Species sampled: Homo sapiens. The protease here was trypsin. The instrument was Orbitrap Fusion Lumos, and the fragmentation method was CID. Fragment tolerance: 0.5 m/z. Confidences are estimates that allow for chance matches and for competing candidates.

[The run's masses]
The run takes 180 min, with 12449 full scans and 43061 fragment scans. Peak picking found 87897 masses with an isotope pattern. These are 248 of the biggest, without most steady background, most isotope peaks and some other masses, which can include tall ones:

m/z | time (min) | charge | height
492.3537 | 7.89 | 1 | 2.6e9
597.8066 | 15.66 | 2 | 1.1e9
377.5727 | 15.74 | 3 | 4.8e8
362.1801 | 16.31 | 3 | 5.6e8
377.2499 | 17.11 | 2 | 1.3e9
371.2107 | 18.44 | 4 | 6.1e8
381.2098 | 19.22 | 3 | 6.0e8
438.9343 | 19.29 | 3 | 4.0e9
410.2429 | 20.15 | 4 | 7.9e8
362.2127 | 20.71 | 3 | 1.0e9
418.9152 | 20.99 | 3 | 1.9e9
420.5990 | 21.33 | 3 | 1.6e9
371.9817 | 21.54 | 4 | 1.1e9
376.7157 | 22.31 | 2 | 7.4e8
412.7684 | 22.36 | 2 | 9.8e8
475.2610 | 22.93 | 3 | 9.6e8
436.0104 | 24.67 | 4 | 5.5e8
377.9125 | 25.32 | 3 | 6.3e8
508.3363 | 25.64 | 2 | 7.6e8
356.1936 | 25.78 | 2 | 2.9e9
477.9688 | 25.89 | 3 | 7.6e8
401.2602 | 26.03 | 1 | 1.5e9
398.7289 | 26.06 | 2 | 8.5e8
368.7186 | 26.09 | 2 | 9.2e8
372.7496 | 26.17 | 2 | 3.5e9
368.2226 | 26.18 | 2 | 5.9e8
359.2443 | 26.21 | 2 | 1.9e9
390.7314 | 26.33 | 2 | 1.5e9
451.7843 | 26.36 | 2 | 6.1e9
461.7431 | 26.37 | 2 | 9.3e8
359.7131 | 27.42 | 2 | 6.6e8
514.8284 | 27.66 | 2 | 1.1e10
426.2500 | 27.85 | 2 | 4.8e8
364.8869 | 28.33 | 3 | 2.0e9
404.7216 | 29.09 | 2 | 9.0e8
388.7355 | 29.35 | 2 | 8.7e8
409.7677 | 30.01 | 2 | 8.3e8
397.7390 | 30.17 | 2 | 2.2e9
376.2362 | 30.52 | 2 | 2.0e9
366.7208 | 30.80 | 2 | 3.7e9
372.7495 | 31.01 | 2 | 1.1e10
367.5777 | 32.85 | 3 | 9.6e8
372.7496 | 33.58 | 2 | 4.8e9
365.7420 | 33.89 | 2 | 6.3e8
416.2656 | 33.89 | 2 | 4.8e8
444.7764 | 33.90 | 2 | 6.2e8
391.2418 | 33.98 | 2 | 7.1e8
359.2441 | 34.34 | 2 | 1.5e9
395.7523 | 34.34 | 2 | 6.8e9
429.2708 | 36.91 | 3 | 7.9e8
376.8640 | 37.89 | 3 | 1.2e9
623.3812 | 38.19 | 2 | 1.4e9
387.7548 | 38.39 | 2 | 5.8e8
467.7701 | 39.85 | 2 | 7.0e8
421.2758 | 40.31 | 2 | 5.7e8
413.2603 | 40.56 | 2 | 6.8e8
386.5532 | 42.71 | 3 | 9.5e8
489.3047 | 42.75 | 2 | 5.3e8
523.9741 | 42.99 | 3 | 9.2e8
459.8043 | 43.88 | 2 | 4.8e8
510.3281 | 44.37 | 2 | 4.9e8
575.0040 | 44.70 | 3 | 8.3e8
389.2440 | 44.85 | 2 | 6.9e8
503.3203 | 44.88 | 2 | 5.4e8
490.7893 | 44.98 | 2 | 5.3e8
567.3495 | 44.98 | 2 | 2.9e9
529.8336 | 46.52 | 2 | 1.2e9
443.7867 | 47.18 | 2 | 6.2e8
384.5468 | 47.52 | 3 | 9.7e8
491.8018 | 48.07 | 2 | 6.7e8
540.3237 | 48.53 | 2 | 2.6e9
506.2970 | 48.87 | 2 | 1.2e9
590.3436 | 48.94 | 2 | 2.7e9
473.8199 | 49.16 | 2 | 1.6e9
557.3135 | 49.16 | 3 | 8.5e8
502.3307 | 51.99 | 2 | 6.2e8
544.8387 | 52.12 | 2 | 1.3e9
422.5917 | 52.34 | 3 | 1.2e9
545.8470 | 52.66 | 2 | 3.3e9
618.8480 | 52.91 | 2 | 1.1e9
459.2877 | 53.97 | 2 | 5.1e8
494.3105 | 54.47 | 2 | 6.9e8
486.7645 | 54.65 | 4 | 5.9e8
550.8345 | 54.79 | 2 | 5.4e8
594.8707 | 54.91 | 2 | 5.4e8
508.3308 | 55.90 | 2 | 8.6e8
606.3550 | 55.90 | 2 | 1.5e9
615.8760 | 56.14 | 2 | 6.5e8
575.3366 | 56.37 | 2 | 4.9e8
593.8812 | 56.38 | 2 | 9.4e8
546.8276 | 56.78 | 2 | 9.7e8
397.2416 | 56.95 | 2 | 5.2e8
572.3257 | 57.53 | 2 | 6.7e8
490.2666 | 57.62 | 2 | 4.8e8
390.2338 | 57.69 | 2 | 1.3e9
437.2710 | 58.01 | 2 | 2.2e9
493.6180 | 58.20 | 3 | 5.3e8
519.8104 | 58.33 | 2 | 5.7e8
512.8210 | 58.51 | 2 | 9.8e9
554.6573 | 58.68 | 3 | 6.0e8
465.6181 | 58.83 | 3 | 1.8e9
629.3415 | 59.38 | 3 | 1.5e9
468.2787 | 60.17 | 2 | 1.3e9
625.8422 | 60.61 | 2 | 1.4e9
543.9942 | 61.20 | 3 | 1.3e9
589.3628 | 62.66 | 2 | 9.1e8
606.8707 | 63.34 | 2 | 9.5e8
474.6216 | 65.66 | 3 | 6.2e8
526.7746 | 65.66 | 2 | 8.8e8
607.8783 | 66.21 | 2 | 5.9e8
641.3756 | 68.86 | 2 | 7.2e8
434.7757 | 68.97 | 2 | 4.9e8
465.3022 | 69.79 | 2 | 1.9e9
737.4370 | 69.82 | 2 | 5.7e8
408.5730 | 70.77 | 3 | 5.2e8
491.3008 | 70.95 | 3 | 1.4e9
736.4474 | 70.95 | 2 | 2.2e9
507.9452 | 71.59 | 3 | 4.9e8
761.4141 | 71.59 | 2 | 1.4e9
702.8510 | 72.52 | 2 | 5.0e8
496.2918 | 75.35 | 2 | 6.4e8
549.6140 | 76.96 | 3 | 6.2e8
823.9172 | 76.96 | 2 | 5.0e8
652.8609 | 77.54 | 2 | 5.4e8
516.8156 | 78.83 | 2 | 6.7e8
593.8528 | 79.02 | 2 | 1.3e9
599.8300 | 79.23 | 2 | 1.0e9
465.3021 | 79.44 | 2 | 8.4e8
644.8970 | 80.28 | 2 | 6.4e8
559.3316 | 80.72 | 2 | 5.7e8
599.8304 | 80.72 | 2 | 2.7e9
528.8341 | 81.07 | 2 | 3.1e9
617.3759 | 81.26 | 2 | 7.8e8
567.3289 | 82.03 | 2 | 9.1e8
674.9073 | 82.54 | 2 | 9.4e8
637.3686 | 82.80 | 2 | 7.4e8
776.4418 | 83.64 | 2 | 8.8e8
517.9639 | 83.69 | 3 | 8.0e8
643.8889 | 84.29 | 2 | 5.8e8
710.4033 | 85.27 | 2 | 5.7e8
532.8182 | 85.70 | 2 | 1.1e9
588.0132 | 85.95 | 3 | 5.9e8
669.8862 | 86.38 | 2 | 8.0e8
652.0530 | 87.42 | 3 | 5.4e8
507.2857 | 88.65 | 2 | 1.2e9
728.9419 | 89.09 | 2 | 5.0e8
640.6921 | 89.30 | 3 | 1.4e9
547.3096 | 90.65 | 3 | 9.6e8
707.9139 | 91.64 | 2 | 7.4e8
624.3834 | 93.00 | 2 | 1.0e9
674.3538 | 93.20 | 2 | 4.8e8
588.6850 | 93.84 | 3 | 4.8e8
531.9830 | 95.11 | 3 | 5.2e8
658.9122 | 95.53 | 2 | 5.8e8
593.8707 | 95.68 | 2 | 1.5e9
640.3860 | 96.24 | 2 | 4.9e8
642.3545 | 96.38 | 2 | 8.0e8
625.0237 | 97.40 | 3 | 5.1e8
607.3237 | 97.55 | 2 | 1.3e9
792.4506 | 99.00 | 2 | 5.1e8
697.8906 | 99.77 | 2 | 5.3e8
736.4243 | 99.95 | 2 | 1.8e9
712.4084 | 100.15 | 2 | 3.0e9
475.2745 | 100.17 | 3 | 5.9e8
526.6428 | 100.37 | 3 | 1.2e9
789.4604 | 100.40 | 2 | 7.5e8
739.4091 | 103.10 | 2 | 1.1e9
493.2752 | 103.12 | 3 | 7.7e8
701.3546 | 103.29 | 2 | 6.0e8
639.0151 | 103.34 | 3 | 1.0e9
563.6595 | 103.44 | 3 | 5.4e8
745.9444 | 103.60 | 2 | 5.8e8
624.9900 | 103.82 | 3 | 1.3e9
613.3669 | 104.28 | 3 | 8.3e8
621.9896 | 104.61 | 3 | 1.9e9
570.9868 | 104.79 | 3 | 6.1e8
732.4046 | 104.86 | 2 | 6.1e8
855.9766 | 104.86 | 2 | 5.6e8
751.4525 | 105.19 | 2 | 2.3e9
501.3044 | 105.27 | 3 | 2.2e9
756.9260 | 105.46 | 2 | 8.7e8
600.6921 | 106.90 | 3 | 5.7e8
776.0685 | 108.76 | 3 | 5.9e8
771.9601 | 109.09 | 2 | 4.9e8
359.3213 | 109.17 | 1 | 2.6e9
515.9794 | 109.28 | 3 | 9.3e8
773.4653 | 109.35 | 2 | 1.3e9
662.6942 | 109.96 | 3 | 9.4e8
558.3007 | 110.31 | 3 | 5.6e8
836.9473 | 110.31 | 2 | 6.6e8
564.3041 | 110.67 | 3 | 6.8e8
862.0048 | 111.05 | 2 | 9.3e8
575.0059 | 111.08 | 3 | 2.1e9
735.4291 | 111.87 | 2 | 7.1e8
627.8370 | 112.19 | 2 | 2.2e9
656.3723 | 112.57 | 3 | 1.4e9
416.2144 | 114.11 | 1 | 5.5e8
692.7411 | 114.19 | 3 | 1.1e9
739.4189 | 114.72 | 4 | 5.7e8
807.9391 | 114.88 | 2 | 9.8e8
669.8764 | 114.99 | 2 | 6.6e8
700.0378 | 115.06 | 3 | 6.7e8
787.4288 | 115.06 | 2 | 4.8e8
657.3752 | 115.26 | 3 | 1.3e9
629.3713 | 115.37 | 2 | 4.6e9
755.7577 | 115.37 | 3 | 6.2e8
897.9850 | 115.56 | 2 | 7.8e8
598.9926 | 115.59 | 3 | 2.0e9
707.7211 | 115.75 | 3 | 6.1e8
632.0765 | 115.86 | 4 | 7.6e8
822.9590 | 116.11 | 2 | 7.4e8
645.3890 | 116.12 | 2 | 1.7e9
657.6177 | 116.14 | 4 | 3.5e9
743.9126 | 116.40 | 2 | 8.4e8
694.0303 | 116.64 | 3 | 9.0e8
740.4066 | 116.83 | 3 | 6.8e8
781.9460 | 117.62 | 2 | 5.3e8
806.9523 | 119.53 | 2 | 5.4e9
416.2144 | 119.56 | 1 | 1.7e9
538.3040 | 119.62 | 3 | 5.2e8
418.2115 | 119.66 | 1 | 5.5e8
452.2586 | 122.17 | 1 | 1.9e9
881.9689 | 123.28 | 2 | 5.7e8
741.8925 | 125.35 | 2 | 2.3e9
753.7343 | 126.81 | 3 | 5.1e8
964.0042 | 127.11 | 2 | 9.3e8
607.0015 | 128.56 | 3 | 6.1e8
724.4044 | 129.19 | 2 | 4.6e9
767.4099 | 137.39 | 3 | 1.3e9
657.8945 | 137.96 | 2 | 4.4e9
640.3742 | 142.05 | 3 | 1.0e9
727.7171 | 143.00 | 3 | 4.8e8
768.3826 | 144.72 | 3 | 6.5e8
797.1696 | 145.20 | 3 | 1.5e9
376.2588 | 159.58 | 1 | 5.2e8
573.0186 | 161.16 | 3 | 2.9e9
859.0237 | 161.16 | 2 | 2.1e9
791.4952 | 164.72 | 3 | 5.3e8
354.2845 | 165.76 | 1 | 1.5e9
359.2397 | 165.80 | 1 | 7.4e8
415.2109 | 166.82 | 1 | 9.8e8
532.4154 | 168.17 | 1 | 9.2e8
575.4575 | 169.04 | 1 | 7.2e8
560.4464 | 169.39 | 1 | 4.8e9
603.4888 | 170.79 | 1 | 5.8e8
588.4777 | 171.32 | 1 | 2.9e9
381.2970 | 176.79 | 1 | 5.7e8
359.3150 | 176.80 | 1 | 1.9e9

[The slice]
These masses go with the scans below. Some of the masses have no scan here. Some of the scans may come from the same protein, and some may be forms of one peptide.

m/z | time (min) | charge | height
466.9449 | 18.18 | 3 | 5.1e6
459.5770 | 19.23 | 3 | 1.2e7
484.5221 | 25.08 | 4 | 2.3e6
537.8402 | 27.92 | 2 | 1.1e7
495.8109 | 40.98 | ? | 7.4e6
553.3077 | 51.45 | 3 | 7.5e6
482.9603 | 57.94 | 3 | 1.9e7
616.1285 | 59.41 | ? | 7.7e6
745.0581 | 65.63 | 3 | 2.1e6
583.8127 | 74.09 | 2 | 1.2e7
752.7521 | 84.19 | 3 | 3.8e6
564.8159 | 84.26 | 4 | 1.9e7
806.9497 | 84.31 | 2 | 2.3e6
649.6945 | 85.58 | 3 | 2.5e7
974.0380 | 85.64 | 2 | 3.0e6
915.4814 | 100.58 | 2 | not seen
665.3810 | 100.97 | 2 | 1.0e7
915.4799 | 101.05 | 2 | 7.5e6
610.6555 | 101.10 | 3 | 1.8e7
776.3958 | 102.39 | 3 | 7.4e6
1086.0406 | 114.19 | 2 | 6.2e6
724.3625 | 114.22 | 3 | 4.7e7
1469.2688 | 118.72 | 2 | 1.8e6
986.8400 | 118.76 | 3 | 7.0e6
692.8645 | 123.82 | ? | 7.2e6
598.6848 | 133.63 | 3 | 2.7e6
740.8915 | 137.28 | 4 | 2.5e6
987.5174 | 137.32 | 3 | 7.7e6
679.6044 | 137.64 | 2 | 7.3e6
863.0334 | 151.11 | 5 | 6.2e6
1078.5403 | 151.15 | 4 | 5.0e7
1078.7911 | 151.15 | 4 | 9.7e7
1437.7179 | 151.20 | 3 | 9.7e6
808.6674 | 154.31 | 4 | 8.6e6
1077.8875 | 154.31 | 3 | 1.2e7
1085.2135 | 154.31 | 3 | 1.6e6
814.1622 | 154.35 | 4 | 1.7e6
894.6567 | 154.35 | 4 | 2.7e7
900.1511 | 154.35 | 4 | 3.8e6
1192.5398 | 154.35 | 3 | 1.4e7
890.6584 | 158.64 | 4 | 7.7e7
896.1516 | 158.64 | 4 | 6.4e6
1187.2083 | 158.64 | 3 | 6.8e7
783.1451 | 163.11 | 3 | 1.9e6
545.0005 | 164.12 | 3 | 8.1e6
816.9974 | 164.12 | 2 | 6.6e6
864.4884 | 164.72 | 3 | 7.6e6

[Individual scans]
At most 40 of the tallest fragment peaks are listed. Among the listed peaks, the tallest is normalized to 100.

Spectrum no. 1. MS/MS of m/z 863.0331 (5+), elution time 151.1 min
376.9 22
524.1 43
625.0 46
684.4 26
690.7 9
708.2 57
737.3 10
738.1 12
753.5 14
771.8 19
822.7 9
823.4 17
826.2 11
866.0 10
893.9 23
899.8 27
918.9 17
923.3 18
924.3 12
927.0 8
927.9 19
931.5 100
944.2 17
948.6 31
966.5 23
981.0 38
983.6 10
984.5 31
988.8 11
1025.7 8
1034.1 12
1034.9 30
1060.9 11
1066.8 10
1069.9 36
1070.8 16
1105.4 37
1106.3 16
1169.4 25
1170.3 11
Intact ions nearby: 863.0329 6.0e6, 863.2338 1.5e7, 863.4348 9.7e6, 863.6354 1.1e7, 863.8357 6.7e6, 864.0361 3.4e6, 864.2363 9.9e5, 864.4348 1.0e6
Matches:
* [+229.1629]-EALK[+229.1629]DEYDDLSDLTAAQQETLSDWESQFTFK[+229.1629] | good, 90%
Assignments: b16++ 1105.4 | b15++ 1069.9 | y5+ 899.8 | b17++ 1169.4 | y4-H2O+ 753.5 | b14++ 1034.1 | b10++ 826.2 | b13++ 983.6 | b12++ 927.0

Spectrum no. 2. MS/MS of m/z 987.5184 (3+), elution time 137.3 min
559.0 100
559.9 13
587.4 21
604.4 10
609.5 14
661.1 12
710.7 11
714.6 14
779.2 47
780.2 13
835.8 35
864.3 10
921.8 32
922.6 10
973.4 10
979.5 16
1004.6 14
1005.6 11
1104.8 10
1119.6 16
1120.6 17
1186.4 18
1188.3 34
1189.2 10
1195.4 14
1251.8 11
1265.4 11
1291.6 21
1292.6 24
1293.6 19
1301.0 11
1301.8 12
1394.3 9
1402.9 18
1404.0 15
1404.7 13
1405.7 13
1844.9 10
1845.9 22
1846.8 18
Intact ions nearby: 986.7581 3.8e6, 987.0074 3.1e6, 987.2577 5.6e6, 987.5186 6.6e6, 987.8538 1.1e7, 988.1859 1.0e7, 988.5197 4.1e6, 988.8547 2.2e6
Matches:
* [+229.1629]-LEDK[+229.1629]GDTPLELGDDC[+57.0215]SLALVWR | good, 90%
Assignments: b6++ 559.0 | b10++ 779.2 | b11++ 835.8 | b13++ 921.8 | y11+ 1291.6 | b3+ 587.4 | b14++ 979.5 | y9+ 1119.6 | b9++ 714.6 | y8+ 1004.6 | b7++ 609.5 | y12+ isotope 1405.7 | y12+ 1404.7 | y8+ isotope 1005.6 | b12++ 864.3 | y16+ 1844.9

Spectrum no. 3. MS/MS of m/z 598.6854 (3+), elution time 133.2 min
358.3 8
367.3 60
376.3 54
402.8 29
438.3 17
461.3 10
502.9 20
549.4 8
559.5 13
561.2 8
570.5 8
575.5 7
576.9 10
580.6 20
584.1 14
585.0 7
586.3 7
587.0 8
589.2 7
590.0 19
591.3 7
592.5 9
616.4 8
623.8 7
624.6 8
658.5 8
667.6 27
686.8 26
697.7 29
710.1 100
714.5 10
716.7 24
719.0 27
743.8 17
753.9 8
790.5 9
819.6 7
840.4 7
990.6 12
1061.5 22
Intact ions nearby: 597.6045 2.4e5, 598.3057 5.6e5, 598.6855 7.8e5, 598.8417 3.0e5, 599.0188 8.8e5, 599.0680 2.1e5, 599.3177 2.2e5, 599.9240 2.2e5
Matches:
* [+42.0106]-ATFVSELEAAK[+229.1629]K[+229.1629] | firm, 99%
Assignments: b11++ 710.1 | y2++ 367.3 | y1+ 376.3 | y3++ 402.8 | y8++ 667.6 | b10+ 1061.5 | y5++ 502.9 | y4++ 438.3 | y6++ 559.5 | b9+ 990.6 | b4+ 461.3 | b7+ 790.5 | y8-H2O++ 658.5 | y11+++ 561.2

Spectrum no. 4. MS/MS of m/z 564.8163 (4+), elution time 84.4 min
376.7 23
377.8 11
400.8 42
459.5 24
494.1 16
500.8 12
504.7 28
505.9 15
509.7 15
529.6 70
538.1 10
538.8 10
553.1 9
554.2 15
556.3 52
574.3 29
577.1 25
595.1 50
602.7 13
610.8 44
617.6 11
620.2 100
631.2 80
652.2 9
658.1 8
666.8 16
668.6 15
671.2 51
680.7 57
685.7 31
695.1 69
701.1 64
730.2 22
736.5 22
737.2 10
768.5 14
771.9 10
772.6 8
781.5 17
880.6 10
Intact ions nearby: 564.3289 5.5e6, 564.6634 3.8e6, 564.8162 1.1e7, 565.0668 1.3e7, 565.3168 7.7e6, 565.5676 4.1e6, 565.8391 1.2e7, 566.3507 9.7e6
Matches:
* [+229.1629]-RLQSAMTEGGVVLREPQR | firm, 99%
Assignments: y11++ 620.2 | b10++ 631.2 | b17+++ 695.1 | b11++ 680.7 | y10++ 556.3 | y12++ 671.2 | b12++ 730.2 | y13++ 736.5 | y6-NH3+ 781.5 | b5-NH3+ 768.5 | b9++ 602.7 | y7-NH3+ 880.6 | y14++ 771.9

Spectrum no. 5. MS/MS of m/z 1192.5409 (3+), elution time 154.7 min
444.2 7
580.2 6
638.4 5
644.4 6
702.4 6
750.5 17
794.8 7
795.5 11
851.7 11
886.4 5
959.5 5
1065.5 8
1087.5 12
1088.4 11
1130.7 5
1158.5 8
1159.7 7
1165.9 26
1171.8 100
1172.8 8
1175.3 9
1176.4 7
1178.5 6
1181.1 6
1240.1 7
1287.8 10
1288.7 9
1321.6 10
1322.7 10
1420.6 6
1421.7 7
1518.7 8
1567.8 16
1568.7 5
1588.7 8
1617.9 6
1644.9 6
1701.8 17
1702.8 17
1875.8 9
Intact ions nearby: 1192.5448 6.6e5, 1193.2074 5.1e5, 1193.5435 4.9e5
Matches:
* [+229.1629]-LTPGC[+57.0215]EAEAETEAIC[+57.0215]FFVQQFTDM[+15.9949]EHNR | good, 90%
Assignments: b14+ isotope 1702.8 | b14+ 1701.8 | y12+ 1567.8 | b8+ 1087.5 | b14++ 851.7 | b8+ isotope 1088.4 | b10+ 1287.8 | y10+ 1321.6 | y9-H2O+ 1175.3 | b10+ isotope 1288.7 | y8+ 1065.5 | b9+ 1158.5 | b13+ 1588.7 | b9+ isotope 1159.7 | b2+ 444.2 | y5+ 702.4 | b10++ 644.4 | y11+ 1420.6 | y12+ isotope 1568.7 | a9+ 1130.7

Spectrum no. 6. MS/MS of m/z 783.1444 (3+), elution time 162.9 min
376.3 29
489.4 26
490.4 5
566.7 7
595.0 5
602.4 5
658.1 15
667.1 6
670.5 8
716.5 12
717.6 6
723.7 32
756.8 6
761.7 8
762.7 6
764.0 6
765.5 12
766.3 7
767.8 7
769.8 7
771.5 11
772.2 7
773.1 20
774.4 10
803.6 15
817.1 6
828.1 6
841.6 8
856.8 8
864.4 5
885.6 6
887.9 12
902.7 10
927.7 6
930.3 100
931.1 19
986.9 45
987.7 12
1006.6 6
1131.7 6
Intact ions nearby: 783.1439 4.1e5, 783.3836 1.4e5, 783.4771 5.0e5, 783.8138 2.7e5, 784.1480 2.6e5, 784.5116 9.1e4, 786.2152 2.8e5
Matches:
* [+229.1629]-IGFLGLGLMGSGIVSNLLK[+229.1629] | firm, 99%
Assignments: b17++ 930.3 | b18++ 986.9 | b13++ 723.7 | y1+ 376.3 | y2+ 489.4 | b14++ 773.1 | b12-H2O++ 658.1 | y5+ 803.6 | y4+ 716.5 | y6+ 902.7 | b14-H2O++ 764.0 | b9+ 1131.7 | b12++ 667.1 | y6-NH3+ 885.6 | y2+ isotope 490.4 | y3+ 602.4 | b10++ 595.0

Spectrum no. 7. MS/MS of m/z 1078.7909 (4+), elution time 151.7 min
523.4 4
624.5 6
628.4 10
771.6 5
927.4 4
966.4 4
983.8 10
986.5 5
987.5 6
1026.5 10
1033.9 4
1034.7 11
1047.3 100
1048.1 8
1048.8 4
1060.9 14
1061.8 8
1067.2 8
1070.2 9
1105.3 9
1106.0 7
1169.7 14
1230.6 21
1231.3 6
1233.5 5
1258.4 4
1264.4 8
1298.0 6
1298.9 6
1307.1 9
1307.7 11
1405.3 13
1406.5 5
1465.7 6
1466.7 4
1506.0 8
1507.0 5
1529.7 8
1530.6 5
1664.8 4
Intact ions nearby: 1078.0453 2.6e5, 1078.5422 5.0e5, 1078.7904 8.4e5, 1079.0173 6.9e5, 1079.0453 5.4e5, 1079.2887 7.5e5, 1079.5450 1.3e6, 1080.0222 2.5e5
Matches:
* [+229.1629]-EALK[+229.1629]DEYDDLSDLTAAQQETLSDWESQFTFK[+229.1629] with an M+1 precursor | tentative, 50%
* [+229.1629]-EALK[+229.1629]DEYDDLSDLTAAQ[+0.9840]QETLSDWESQFTFK[+229.1629] | speculative, 20%
* [+229.1629]-EALK[+229.1629]DEYDDLSDLTAAQQ[+0.9840]ETLSDWESQFTFK[+229.1629] | speculative, 5%
Assignments, taking the likeliest candidate: b7+ 1307.7 | b13++ 983.8 | b16++ 1105.3 | b23++ 1506.0 | b19++ 1298.0 | y3+ 624.5 | b18++ 1233.5 | y4+ 771.6 | y6+ 986.5 | y2+ 523.4

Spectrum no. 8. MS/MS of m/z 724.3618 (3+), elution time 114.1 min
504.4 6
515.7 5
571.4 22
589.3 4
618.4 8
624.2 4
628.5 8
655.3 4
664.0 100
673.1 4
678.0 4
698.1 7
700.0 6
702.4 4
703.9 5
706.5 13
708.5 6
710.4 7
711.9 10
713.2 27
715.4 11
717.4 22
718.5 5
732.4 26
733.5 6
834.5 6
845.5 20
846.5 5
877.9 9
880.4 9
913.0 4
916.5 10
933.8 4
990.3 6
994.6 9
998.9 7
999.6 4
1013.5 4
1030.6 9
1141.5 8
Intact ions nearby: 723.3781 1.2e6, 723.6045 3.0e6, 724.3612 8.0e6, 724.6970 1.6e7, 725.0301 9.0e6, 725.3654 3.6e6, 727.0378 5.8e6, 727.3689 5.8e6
Matches:
* [+229.1629]-MQEVYNFNAINNSEIR | firm, 99%
Assignments: b9++ 664.0 | y6+ 732.4 | b4+ 717.4 | b7++ 571.4 | y7+ 845.5 | y6-NH3+ 715.4 | y8+ 916.5 | b5+ 880.4 | y9+ 1030.6 | b13++ 877.9 | b6+ 994.6 | b7+ 1141.5 | b8++ 628.5 | y6+ isotope 733.5 | b12++ 834.5 | y4+ 504.4 | y7+ isotope 846.5 | b4+ isotope 718.5 | y9-NH3+ 1013.5 | y10++ 589.3

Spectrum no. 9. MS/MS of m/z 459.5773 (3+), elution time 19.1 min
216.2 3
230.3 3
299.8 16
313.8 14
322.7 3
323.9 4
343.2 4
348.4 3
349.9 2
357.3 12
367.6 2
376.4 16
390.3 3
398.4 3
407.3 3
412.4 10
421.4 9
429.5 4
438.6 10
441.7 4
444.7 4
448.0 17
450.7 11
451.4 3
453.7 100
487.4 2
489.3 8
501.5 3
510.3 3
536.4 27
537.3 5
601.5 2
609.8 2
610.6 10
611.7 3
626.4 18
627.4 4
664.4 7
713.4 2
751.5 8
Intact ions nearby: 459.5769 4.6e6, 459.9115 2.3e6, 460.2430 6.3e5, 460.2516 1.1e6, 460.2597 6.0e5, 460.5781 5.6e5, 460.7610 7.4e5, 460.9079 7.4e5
Matches:
* [+229.1629]-C[+57.0215]VHSQC[+57.0215]K[+229.1629] | firm, 99%
Assignments: precursor-H2O+++ 453.7 | y2+ 536.4 | b3+ 626.4 | y1+ 376.4 | b3++ 313.8 | b4++ 357.3 | b5-H2O++ 412.4 | b5++ 421.4 | y4+ 751.5 | b2+ 489.3 | y3+ 664.4 | y2+ isotope 537.3 | b3+ isotope 627.4 | y5++ 444.7 | b6++ 501.5 | b1+ 390.3 | b4+ 713.4

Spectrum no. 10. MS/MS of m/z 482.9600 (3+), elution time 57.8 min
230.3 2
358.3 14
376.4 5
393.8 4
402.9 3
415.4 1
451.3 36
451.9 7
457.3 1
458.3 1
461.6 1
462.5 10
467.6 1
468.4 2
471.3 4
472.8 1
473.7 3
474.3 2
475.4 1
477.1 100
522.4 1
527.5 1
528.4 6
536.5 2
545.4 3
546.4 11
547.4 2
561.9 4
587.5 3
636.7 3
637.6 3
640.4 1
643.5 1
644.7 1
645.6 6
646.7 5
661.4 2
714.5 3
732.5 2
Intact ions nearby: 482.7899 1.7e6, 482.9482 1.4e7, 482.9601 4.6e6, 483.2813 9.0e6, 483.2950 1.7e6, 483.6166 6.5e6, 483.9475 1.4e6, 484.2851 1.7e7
Matches:
* [+229.1629]-RISAEDGLK[+229.1629] | good, 95%
Assignments: precursor-H2O+++ 477.1 | b6++ 451.3 | a1+ or y1-H2O+ 358.3 | y3+ 546.4 | y3-H2O+ 528.4 | y1+ 376.4 | b5++ 393.8 | y4+ 661.4 | y3+ isotope 547.4

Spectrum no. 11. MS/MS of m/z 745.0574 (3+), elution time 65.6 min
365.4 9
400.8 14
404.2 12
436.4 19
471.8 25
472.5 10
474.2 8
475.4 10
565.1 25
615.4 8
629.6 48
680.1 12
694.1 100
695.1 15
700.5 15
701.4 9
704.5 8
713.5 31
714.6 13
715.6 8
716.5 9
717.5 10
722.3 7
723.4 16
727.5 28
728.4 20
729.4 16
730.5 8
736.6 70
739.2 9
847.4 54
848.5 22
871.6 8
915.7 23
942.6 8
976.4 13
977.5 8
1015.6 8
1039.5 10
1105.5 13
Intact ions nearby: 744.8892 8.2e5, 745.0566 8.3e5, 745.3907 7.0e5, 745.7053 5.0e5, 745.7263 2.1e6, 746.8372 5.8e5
Matches:
* [+229.1629]-K[+229.1629]AAAAAWEEPSSGN[+0.9840]GTAR | good, 90%
Assignments: b9++ 694.1 | y9+ 847.4 | b8++ 629.6 | b6++ 471.8 | b7++ 565.1 | b14++ 915.7 | y9+ isotope 848.5 | b5++ 436.4 | b4++ 400.8 | y11+ 1105.5 | y10+ 976.4 | y4+ 404.2 | y14++ 717.5 | b3++ 365.4 | precursor-H2O+++ 739.2 | y10+ isotope 977.5 | b6+ 942.6 | b5+ 871.6

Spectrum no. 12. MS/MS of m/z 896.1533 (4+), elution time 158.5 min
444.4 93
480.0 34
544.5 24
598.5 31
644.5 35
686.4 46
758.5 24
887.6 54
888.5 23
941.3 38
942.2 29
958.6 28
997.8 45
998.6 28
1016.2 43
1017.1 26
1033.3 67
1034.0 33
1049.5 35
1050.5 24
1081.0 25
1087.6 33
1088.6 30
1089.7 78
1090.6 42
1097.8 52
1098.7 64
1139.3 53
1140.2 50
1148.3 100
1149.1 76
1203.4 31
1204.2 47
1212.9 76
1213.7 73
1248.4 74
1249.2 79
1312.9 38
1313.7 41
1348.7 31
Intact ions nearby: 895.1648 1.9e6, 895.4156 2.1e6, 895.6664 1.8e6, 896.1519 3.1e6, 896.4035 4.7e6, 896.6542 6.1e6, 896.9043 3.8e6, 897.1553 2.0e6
Matches: none found

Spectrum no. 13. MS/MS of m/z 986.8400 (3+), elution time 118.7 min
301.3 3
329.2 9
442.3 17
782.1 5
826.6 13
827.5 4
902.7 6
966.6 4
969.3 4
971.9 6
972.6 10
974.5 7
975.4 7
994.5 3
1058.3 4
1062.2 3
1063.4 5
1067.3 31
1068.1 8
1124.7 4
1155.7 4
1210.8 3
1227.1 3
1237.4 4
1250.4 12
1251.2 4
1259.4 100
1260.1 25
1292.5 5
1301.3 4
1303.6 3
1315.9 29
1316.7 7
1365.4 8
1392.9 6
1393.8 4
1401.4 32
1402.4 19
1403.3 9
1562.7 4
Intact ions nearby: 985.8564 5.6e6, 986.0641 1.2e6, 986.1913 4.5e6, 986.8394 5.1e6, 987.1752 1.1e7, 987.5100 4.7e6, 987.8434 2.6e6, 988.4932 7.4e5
Matches: unidentified

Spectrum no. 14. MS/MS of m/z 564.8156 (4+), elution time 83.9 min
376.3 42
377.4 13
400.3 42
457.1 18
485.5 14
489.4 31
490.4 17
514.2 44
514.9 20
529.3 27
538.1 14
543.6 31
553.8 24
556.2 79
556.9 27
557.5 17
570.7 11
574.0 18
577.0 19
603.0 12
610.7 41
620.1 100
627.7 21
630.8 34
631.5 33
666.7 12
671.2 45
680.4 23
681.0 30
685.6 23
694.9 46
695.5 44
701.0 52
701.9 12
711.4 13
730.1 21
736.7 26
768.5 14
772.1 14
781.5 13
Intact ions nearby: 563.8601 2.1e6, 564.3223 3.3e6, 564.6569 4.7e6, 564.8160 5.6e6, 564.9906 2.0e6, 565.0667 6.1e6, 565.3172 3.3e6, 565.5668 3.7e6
The same precursor as scan 4. The peaks in common include that scan's b10++, b11++, b12++, y10++, y12++, y13++ and y14++.
Matches:
* [+229.1629]-RLQSAMTEGGVVLREPQR | firm, 99%
Assignments: y10++ 556.2 | y12++ 671.2 | y3+ 400.3 | b10++ 630.8 | y4+ 529.3 | y13++ 736.7 | y5+ 685.6 | b11++ 680.4 | b3+ 627.7 | b12++ 730.1 | b8++ 574.0 | y14++ 772.1

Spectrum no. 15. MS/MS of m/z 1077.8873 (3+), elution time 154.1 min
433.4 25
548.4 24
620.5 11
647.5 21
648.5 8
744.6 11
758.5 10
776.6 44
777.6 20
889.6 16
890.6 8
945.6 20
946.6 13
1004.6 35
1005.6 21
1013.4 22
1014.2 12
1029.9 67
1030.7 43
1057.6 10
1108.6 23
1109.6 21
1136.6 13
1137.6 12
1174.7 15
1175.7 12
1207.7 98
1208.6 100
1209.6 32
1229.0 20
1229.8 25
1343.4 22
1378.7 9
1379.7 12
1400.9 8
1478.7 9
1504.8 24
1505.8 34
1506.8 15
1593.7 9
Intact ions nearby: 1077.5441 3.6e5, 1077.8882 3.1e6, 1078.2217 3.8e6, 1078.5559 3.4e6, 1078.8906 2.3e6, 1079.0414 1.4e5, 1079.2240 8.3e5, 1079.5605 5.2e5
Matches:
* [+229.1629]-DQFPEVYVPTVFENYVADIEVDGK[+229.1629] | firm, 99%
Assignments: b8+ 1207.7 | b15++ 1029.9 | y5+ 776.6 | y7+ 1004.6 | y2+ 433.4 | y3+ 548.4 | b11+ 1504.8 | b7+ 1108.6 | y16++ 1013.4 | y7+ isotope 1005.6 | y4+ 647.5 | y5+ isotope 777.6 | b19++ 1229.0 | b6+ 945.6 | y6+ 889.6 | y9+ 1174.7 | b6+ isotope 946.6 | y9+ isotope 1175.7 | b3+ 620.5 | y8-H2O+ 1057.6 | y5-H2O+ 758.5 | y6+ isotope 890.6 | y4+ isotope 648.5

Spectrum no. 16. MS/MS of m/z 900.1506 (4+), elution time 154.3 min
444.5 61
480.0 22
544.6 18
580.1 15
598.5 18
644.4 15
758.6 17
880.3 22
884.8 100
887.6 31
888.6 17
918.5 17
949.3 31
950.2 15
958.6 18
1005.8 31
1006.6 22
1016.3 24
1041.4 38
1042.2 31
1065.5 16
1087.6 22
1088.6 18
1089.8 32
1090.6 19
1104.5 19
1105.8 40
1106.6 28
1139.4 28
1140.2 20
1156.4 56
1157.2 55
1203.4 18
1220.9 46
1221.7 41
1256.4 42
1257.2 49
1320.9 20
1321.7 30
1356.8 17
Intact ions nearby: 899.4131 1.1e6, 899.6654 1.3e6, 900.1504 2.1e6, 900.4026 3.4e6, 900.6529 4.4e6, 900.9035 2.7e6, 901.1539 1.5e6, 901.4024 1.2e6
Matches: not identified

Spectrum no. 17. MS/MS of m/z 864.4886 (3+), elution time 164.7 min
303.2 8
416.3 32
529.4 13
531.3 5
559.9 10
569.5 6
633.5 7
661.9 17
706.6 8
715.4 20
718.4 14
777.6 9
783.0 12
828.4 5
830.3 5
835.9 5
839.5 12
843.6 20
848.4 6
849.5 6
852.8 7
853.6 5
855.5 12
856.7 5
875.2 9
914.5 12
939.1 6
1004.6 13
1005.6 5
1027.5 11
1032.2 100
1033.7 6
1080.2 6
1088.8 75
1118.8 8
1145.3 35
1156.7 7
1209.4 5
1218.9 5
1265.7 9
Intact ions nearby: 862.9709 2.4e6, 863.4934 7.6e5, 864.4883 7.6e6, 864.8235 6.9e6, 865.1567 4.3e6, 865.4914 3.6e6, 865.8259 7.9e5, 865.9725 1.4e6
Matches:
* [+229.1629]-SYIIAGGLGGFGLELAQWLIQR | firm, 99%
Assignments: b18++ 1032.2 | b19++ 1088.8 | b20++ 1145.3 | y3+ 416.3 | y6+ 843.6 | y5+ 715.4 | b12++ 661.9 | b13++ 718.4 | y4+ 529.4 | b8+ 1004.6 | b15++ 839.5 | y7+ 914.5 | b14++ 783.0 | y8+ 1027.5 | b10++ 559.9 | b11+ 1265.7 | b16++ 875.2 | b5+ 777.6 | b10+ 1118.8 | b4+ 706.6 | y2+ 303.2 | y9+ 1156.7 | b11++ 633.5 | b17++ 939.1 | a9+ 1033.7 | b21++ 1209.4 | b8+ isotope 1005.6

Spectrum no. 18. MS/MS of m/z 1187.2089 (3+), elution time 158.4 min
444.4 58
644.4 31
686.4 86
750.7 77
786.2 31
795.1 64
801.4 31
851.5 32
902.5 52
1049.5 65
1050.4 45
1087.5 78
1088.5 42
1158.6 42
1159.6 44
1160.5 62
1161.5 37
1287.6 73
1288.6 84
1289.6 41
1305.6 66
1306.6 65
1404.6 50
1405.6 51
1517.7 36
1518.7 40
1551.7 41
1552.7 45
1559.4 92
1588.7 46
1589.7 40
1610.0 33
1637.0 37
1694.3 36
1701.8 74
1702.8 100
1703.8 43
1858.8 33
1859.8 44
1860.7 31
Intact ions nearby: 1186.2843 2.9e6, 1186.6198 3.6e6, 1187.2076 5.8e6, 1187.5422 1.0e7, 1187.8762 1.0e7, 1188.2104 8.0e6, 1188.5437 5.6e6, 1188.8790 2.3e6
Against scan 5, this peptide measures about 16.00 Da lighter. Shared peaks include that scan's b2+, b8+, b9+, b10+, b13+, b14+ and b14++. Moved by the same mass: that scan's y5+ to 686.4, y8+ to 1049.5, y10+ to 1305.6, y11+ to 1404.6, y12+ to 1551.7.
Matches:
* [+229.1629]-LTPGC[+57.0215]EAEAETEAIC[+57.0215]FFVQQFTDMEHNR | firm, 99%
Assignments: y5+ 686.4 | b8+ 1087.5 | b14+ 1701.8 | b10+ 1287.6 | y10+ 1305.6 | y8+ 1049.5 | y10+ isotope 1306.6 | b2+ 444.4 | y7+ 902.5 | y11+ isotope 1405.6 | y11+ 1404.6 | b13+ 1588.7 | y12+ isotope 1552.7 | y8+ isotope 1050.4 | y14+ isotope 1859.8 | b9+ 1158.6 | b8+ isotope 1088.5 | y12+ 1551.7 | b12+ isotope 1518.7 | b13+ isotope 1589.7 | b12+ 1517.7 | y14+ 1858.8 | b14++ 851.5 | y6+ 801.4

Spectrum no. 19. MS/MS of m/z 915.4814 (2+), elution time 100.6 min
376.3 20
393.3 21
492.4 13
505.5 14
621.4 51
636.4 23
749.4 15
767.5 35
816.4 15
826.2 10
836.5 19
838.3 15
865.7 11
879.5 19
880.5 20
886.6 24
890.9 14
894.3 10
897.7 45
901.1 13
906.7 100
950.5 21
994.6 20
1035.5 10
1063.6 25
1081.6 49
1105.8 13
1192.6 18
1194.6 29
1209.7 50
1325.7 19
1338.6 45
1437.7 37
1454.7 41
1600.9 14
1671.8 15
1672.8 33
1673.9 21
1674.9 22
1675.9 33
Matches:
* [+229.1629]-YVEQSNLMMEK[+229.1629] | firm, 99%
Assignments: precursor-H2O++ 906.7 | b3+ 621.4 | y8+ 1209.7 | y7+ 1081.6 | y9+ 1338.6 | b10+ 1454.7 | y10+ 1437.7 | y4+ 767.5 | b8+ 1194.6 | b7+ 1063.6 | y3+ 636.4 | b1+ 393.3 | b6+ 950.5 | y5+ 880.5 | y6+ 994.6 | y1+ 376.3 | b5+ 836.5 | b9+ 1325.7 | y8-NH3+ 1192.6 | b4+ 749.4 | y2+ 505.5 | b2+ 492.4

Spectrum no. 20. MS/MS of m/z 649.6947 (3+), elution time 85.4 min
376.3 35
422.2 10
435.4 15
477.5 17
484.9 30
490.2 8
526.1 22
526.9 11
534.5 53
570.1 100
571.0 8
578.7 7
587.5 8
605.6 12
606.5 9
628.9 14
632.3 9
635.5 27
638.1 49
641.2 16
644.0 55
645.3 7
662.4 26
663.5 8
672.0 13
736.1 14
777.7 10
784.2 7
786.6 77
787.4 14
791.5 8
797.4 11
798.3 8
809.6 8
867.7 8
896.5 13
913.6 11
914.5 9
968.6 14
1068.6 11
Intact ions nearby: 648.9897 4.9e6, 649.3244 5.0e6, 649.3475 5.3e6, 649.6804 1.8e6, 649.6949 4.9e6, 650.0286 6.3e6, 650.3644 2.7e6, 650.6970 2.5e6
Matches:
* [+229.1629]-GNPEGQGVVAFGQTK[+229.1629] | firm, 99%
Assignments: b10++ 570.1 | b14++ 786.6 | b9++ 534.5 | y1+ 376.3 | b8++ 484.9 | y4+ 662.4 | y2+ 477.5 | b7++ 435.4 | b13++ 736.1 | b8+ 968.6 | b12++ 672.0 | y3+ 605.6 | b14-H2O++ 777.7 | y5-H2O+ 791.5 | y4+ isotope 663.5 | y5+ 809.6 | y3-H2O+ 587.5 | y4-NH3+ 645.3

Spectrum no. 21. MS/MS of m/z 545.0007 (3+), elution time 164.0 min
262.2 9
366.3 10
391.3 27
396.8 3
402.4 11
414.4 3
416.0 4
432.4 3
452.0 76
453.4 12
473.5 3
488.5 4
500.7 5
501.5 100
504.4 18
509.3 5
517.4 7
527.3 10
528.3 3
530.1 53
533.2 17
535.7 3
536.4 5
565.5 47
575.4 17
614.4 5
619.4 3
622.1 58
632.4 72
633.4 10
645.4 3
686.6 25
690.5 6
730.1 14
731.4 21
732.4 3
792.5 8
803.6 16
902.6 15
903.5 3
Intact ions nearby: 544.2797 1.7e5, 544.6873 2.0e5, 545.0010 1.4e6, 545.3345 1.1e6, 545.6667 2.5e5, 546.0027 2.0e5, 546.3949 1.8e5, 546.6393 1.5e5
Matches:
* [+229.1629]-YLIALVVGALESR | firm, 99%
Assignments: b7++ 501.5 | b6++ 452.0 | y6+ 632.4 | b10++ 622.1 | b8++ 530.1 | b9++ 565.5 | y3+ 391.3 | b11++ 686.6 | y7+ 731.4 | y4+ 504.4 | y5+ 575.4 | b5+ 803.6 | b6+ 902.6 | b12++ 730.1 | b5++ 402.4 | y7++ 366.3 | y6+ isotope 633.4 | y2+ 262.2 | b4+ 690.5 | y6-H2O+ 614.4 | y8++ 416.0 | b2-H2O+ 488.5 | y7+ isotope 732.4 | b3+ 619.4 | b6+ isotope 903.5

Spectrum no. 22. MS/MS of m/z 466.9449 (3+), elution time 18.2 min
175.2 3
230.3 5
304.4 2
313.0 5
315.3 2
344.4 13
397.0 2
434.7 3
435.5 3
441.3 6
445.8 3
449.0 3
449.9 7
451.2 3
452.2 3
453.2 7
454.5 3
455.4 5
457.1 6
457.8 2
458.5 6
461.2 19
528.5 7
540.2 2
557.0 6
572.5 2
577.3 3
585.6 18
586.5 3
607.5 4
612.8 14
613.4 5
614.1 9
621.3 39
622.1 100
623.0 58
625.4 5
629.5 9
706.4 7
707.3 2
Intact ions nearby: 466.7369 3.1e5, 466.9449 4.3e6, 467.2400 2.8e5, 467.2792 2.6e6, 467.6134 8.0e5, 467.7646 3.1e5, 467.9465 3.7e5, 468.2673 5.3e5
Matches:
* [+229.1629]-GGPPSQGGK[+229.1629]R | firm, 99%
Assignments: precursor-H2O+++ 461.2 | b9++ 612.8 | b2+ 344.4 | y4-NH3+ 629.5 | y8++ 528.5 | y9++ 557.0 | b3+ 441.3 | b5+ 625.4 | y1+ 175.2

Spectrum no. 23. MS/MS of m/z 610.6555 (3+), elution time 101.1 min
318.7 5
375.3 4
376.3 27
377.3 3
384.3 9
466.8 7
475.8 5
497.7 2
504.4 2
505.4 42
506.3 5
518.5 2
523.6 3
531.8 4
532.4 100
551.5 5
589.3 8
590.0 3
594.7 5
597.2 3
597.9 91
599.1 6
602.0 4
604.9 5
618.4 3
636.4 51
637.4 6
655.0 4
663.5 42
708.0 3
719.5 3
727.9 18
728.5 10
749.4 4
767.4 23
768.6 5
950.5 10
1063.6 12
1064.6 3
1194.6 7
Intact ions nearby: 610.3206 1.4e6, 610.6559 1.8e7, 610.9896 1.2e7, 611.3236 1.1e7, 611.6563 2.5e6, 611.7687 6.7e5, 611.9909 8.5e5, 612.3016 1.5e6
The same neutral mass as scan 19, at another charge. Recurring here: that scan's b6+, b7+, b8+, y1+, y2+, y3+ and y4+.
Matches:
* [+229.1629]-YVEQSNLMMEK[+229.1629] | firm, 99%
Assignments: b7++ 532.4 | b8++ 597.9 | y3+ 636.4 | b9++ 663.5 | y2+ 505.4 | y1+ 376.3 | y4+ 767.4 | b10++ 727.9 | b7+ 1063.6 | b6+ 950.5 | y4++ 384.3 | b6-H2O++ 466.8 | b8+ 1194.6 | y3+ isotope 637.4 | b6++ 475.8 | y2+ isotope 506.3 | y3++ 318.7 | y4+ isotope 768.6 | y3-H2O+ 618.4 | y1+ isotope 377.3 | b7+ isotope 1064.6 | y6++ 497.7

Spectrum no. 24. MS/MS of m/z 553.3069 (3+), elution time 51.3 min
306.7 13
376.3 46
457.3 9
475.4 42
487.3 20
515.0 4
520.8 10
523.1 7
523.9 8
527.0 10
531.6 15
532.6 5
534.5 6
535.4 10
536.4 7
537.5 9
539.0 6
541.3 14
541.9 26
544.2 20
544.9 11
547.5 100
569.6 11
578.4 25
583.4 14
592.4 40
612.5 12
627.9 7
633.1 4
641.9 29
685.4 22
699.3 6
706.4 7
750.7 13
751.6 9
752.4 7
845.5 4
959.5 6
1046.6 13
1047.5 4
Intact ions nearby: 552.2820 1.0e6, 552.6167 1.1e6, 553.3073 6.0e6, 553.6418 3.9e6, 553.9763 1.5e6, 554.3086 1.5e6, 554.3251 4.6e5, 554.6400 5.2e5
Matches:
* [+229.1629]-NIVEC[+57.0215]NSHVK[+229.1629] | firm, 99%
Assignments: precursor-H2O+++ 547.5 | y1+ 376.3 | y2+ 475.4 | b8++ 592.4 | b9++ 641.9 | b4+ 685.4 | y6++ 487.3 | b8-H2O++ 583.4 | b7+ 1046.6 | y3++ 306.7 | y3+ 612.5 | b2+ 457.3 | b7++ 523.9 | y4+ 699.3 | b6+ 959.5 | b5+ 845.5 | b9-H2O++ 633.1 | b7-H2O++ 515.0 | b7+ isotope 1047.5

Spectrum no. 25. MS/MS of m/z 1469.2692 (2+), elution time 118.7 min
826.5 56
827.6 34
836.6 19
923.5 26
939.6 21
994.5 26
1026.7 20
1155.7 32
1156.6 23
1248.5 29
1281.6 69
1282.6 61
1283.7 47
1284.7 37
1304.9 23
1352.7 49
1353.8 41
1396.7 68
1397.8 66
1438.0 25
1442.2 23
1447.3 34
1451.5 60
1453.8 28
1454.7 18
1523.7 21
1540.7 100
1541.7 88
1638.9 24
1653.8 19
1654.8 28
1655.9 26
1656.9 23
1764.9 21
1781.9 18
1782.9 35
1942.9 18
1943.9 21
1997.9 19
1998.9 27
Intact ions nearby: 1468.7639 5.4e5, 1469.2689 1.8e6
Matches:
* [+229.1629]-VIPATDLSEQISTAGTEASGTGNMK[+229.1629] with an M+1 precursor | firm, 99%
Assignments: y14+ 1540.7 | y14+ isotope 1541.7 | y11+ 1281.6 | b11+ 1396.7 | b11+ isotope 1397.8 | y11+ isotope 1282.6 | b6+ 826.5 | y12+ 1352.7 | y12+ isotope 1353.8 | b6+ isotope 827.6 | b9+ 1155.7 | y23++ 1248.5 | y13+ 1453.8 | y18+ isotope 1998.9 | y8+ 994.5 | y7+ 923.5 | b14-NH3+ 1638.9 | b9+ isotope 1156.6 | y24++ 1304.9 | y16-NH3+ 1764.9 | b17+ isotope 1943.9 | b7+ 939.6 | y14-NH3+ 1523.7 | b8+ 1026.7 | y18+ 1997.9 | y15+ 1653.8 | y6+ 836.6 | y16+ 1781.9 | b17+ 1942.9 | y13+ isotope 1454.7

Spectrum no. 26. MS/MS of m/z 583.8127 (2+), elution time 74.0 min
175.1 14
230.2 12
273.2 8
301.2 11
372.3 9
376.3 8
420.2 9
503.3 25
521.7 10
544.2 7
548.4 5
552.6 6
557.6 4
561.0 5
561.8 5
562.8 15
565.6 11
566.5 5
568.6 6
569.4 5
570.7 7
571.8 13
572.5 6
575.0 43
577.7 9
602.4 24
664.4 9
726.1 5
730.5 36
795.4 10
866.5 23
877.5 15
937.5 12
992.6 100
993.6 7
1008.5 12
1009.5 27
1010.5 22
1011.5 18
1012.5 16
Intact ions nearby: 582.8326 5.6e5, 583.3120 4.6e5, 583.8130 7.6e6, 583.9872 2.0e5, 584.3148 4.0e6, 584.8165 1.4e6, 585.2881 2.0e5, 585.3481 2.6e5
Matches:
* [+229.1629]-AAMVQFDR | firm, 99%
Assignments: b7+ 992.6 | precursor-H2O++ 575.0 | b5+ 730.5 | b3+ 503.3 | b4+ 602.4 | y7+ 866.5 | b6+ 877.5 | y1+ 175.1 | b1+ 301.2 | y6+ 795.4 | b2+ 372.3 | y3-NH3+ 420.2 | y5+ 664.4 | b7+ isotope 993.6 | y4-NH3+ 548.4

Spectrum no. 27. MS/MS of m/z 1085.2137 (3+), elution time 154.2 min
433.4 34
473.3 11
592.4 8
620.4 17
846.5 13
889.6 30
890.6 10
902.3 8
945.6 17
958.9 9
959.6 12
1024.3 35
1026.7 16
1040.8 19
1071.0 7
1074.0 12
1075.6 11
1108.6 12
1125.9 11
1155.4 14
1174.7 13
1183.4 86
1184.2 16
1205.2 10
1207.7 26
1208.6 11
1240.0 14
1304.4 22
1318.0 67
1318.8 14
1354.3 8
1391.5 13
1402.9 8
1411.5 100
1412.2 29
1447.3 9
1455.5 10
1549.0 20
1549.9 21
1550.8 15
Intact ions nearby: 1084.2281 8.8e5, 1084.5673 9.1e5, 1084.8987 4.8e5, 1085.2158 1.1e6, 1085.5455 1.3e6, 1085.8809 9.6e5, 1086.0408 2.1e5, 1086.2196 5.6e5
Against scan 15, this peptide measures about 21.98 Da heavier. The peaks in common include scan 15's b3+, b6+, b7+, b8+, y2+, y6+ and y9+. Moved by the same mass, divided by the ion's charge: that scan's b15++ to 1040.8, b19++ to 1240.0, y16++ to 1024.3.
Matches:
* [+229.1629]-DQFPEVYVPTVFENYVADIEVDGK[+229.1629], carrying a sodium ion in place of a proton (+21.982 Da) at an undetermined site | good, 90%
Assignments: b22++ 1411.5 | b18++ 1183.4 | y21++ 1318.0 | y16++ 1024.3 | y2+ 433.4 | y6+ 889.6 | b8+ 1207.7 | b20++ 1304.4 | b15++ 1040.8 | b3+ 620.4 | b6+ 945.6 | b19++ 1240.0 | y18++ 1155.4 | y22++ 1391.5 | b5+ 846.5 | y9+ 1174.7 | y17++ 1074.0 | b7+ 1108.6 | b8+ isotope 1208.6 | y8+ 1075.6 | b17++ 1125.9 | b2+ 473.3 | y6+ isotope 890.6 | y23++ 1455.5 | b14++ 958.9 | b13++ 902.3 | a3+ 592.4

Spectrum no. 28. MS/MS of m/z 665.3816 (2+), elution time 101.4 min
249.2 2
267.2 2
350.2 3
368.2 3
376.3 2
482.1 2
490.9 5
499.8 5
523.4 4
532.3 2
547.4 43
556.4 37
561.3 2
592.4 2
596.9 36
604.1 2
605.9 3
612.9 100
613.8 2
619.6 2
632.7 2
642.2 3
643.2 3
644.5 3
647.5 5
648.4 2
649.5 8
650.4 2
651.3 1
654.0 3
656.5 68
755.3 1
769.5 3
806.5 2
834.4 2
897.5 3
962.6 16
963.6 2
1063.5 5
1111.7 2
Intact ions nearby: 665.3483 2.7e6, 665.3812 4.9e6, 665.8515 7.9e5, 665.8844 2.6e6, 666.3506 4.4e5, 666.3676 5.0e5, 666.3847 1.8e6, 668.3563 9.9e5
Matches:
* [+229.1629]-SPQQVQTLLS | good, 90%
Assignments: precursor-H2O++ 656.5 | b5+ 769.5 | b6+ 897.5 | b8+ 1111.7

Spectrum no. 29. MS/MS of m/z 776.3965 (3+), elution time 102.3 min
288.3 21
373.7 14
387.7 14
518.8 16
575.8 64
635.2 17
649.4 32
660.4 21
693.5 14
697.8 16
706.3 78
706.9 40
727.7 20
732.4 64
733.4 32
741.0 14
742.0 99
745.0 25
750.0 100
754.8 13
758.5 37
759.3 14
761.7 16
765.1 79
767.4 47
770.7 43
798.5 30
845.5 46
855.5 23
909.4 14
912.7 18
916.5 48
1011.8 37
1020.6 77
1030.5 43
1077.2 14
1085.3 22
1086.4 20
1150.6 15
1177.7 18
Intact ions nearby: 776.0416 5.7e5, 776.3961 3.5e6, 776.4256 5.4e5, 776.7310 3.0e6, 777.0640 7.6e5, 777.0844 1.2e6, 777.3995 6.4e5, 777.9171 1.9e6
Compared with scan 8, the neutral mass is about 156.10 Da heavier. Shared peaks include scan 8's y6+, y7+, y8+ and y9+. Moved by the same mass, divided by the ion's charge: that scan's b6+ to 1150.6 (b7+ here), b7++ to 649.4 (b8++ here), b8++ to 706.3 (b9++ here), b9++ to 742.0 (b10++ here), b12++ to 912.7 (b13++ here).
Matches:
* [+229.1629]-RMQEVYNFNAINNSEIR | firm, 99%
Assignments: b10++ 742.0 | b9++ 706.3 | b15++ 1020.6 | b7++ 575.8 | y6+ 732.4 | y8+ 916.5 | y7+ 845.5 | precursor-H2O+++ 770.7 | y9+ 1030.5 | b8++ 649.4 | y6+ isotope 733.4 | b11++ 798.5 | b12++ or b5-H2O+ 855.5 | y2+ 288.3 | b13++ 912.7 | y10+ 1177.7 | b6++ 518.8 | b7+ 1150.6 | b16++ 1077.2 | b4++ 387.7

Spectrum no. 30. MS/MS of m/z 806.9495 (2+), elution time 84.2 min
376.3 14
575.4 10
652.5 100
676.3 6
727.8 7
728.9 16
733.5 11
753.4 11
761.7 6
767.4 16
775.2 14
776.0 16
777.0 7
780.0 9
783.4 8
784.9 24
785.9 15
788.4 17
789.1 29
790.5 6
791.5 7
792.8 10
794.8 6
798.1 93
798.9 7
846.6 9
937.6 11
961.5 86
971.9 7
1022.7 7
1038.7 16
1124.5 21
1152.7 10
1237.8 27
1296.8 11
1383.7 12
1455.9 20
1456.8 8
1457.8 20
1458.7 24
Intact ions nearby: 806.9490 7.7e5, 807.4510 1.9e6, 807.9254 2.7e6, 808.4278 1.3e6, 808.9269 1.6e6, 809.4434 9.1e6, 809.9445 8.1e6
Matches:
* [+229.1629]-SGSNTGLDYIK[+229.1629] | firm, 99%
Assignments: y3+ 652.5 | precursor-H2O++ 798.1 | b8+ 961.5 | b10+ 1237.8 | b9+ 1124.5 | y7+ 1038.7 | y4+ 767.4 | y1+ 376.3 | y6+ 937.6 | y10+ 1296.8 | b6+ 733.5 | b4+ 575.4 | y8+ 1152.7 | b7+ 846.6 | b5+ 676.3

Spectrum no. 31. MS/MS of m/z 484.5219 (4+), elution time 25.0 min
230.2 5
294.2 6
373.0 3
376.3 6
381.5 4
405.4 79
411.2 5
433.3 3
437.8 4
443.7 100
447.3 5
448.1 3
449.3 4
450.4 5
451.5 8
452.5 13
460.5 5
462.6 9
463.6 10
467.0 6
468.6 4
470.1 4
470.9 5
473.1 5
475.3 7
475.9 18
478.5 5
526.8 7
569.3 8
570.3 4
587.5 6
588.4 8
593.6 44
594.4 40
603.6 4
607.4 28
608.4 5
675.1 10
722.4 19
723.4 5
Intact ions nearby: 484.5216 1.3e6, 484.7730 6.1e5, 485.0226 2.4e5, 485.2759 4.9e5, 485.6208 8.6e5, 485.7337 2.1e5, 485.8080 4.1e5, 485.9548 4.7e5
Matches:
* [+229.1629]-SRNPGK[+229.1629]DDC[+57.0215]AK[+229.1629] | firm, 99%
Assignments: b8+++ 443.7 | b7+++ 405.4 | y3+ 607.4 | y4+ 722.4 | y8++ 675.1 | y1+ 376.3 | b3++ 294.2 | y2+ 447.3 | y3+ isotope 608.4

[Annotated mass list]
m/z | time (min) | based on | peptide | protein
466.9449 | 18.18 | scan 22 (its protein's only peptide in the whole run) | [+229.1629]-GGPPSQGGK[+229.1629]R | RRS1 (rests on one peptide)
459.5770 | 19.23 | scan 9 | [+229.1629]-C[+57.0215]VHSQC[+57.0215]K[+229.1629] | ZNFX1
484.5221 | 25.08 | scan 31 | [+229.1629]-SRNPGK[+229.1629]DDC[+57.0215]AK[+229.1629] | USP19
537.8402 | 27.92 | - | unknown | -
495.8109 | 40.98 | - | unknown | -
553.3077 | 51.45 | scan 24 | [+229.1629]-NIVEC[+57.0215]NSHVK[+229.1629] | ZNFX1
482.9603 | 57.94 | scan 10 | [+229.1629]-RISAEDGLK[+229.1629] | CDK11A (or a close relative)
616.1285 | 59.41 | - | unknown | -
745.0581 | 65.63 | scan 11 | [+229.1629]-K[+229.1629]AAAAAWEEPSSGN[+0.9840]GTAR | RCC2
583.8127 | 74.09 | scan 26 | [+229.1629]-AAMVQFDR | COG6
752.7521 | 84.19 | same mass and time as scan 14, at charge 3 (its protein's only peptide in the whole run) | [+229.1629]-RLQSAMTEGGVVLREPQR | MRPL18 (rests on one peptide)
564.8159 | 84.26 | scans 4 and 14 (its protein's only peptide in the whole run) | [+229.1629]-RLQSAMTEGGVVLREPQR | MRPL18 (rests on one peptide)
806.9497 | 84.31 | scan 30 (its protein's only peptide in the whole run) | [+229.1629]-SGSNTGLDYIK[+229.1629] | HRH1 (rests on one peptide)
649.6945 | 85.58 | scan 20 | [+229.1629]-GNPEGQGVVAFGQTK[+229.1629] | SLC25A44
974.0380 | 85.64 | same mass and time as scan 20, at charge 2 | [+229.1629]-GNPEGQGVVAFGQTK[+229.1629] | SLC25A44
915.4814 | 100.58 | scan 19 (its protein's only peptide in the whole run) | [+229.1629]-YVEQSNLMMEK[+229.1629] | FKBP15 (rests on one peptide)
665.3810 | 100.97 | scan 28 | [+229.1629]-SPQQVQTLLS | COG6
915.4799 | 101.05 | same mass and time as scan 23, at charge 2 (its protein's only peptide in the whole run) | [+229.1629]-YVEQSNLMMEK[+229.1629] | FKBP15 (rests on one peptide)
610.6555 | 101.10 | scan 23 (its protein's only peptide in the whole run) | [+229.1629]-YVEQSNLMMEK[+229.1629] | FKBP15 (rests on one peptide)
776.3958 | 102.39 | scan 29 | [+229.1629]-RMQEVYNFNAINNSEIR | LTA4H
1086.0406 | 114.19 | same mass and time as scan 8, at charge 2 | [+229.1629]-MQEVYNFNAINNSEIR | LTA4H
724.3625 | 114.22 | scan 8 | [+229.1629]-MQEVYNFNAINNSEIR | LTA4H
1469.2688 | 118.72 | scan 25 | [+229.1629]-VIPATDLSEQISTAGTEASGTGNMK[+229.1629] with an M+1 precursor | PYGL
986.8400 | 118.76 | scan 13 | unknown | -
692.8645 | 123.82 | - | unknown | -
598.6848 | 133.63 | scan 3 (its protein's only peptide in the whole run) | [+42.0106]-ATFVSELEAAK[+229.1629]K[+229.1629] | TADA1 (rests on one peptide)
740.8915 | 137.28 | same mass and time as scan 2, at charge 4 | [+229.1629]-LEDK[+229.1629]GDTPLELGDDC[+57.0215]SLALVWR | USP19
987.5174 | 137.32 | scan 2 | [+229.1629]-LEDK[+229.1629]GDTPLELGDDC[+57.0215]SLALVWR | USP19
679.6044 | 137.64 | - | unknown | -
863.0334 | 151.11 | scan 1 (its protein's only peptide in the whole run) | [+229.1629]-EALK[+229.1629]DEYDDLSDLTAAQQETLSDWESQFTFK[+229.1629] | PGRMC1 (rests on one peptide)
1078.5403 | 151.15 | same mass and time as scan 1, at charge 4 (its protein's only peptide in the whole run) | [+229.1629]-EALK[+229.1629]DEYDDLSDLTAAQQETLSDWESQFTFK[+229.1629] | PGRMC1 (rests on one peptide)
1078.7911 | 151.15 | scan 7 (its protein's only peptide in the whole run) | [+229.1629]-EALK[+229.1629]DEYDDLSDLTAAQQETLSDWESQFTFK[+229.1629] with an M+1 precursor (uncertain) | PGRMC1, if the peptide is right (rests on one peptide)
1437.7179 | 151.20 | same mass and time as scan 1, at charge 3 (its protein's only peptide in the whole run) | [+229.1629]-EALK[+229.1629]DEYDDLSDLTAAQQETLSDWESQFTFK[+229.1629] | PGRMC1 (rests on one peptide)
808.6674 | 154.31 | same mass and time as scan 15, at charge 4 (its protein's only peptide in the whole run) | [+229.1629]-DQFPEVYVPTVFENYVADIEVDGK[+229.1629] | RHOA (rests on one peptide)
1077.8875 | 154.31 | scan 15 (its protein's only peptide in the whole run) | [+229.1629]-DQFPEVYVPTVFENYVADIEVDGK[+229.1629] | RHOA (rests on one peptide)
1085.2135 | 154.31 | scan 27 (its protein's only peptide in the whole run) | [+229.1629]-DQFPEVYVPTVFENYVADIEVDGK[+229.1629], carrying a sodium ion in place of a proton (+21.982 Da) at an undetermined site | RHOA (rests on one peptide)
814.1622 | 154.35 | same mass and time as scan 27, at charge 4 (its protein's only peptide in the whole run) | [+229.1629]-DQFPEVYVPTVFENYVADIEVDGK[+229.1629] and a sodium ion in place of a proton (+21.982 Da), position not fixed by the fragments | RHOA (rests on one peptide)
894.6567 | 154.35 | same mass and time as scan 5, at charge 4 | [+229.1629]-LTPGC[+57.0215]EAEAETEAIC[+57.0215]FFVQQFTDM[+15.9949]EHNR | FASN
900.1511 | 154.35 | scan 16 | unknown | -
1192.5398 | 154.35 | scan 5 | [+229.1629]-LTPGC[+57.0215]EAEAETEAIC[+57.0215]FFVQQFTDM[+15.9949]EHNR | FASN
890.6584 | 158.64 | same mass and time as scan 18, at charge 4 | [+229.1629]-LTPGC[+57.0215]EAEAETEAIC[+57.0215]FFVQQFTDMEHNR | FASN
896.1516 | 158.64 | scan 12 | unknown | -
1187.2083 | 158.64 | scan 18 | [+229.1629]-LTPGC[+57.0215]EAEAETEAIC[+57.0215]FFVQQFTDMEHNR | FASN
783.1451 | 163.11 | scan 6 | [+229.1629]-IGFLGLGLMGSGIVSNLLK[+229.1629] | GLYR1 (or a close relative)
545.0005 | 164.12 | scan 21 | [+229.1629]-YLIALVVGALESR | LTA4H
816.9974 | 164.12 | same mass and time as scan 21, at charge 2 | [+229.1629]-YLIALVVGALESR | LTA4H
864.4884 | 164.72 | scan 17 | [+229.1629]-SYIIAGGLGGFGLELAQWLIQR | FASN

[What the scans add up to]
- Scans 2 and 31: 2 peptides of Ubiquitin carboxyl-terminal hydrolase 19 (USP19, O94966). These scans cover residues 250-260 and 1003-1024 of its 1318 residues.
- Scans 5, 17 and 18: 2 peptides of Fatty acid synthase (FASN, P49327). These scans cover residues 1886-1907 and 2355-2382 of its 2511 residues.
- Scans 8, 21 and 29: 3 peptides of Leukotriene A-4 hydrolase (LTA4H, P09960). These scans cover residues 201-213 and 520-536 of its 611 residues.
- Scans 9 and 24: 2 peptides of NFX1-type zinc finger-containing protein 1 (ZNFX1, Q9P2E3). These scans cover residues 535-544 and 1494-1500 of its 1918 residues.
- Scans 26 and 28: 2 peptides of Conserved oligomeric Golgi complex subunit 6 (COG6, Q9Y2V7). These scans cover residues 580-587 and 648-657 of its 657 residues.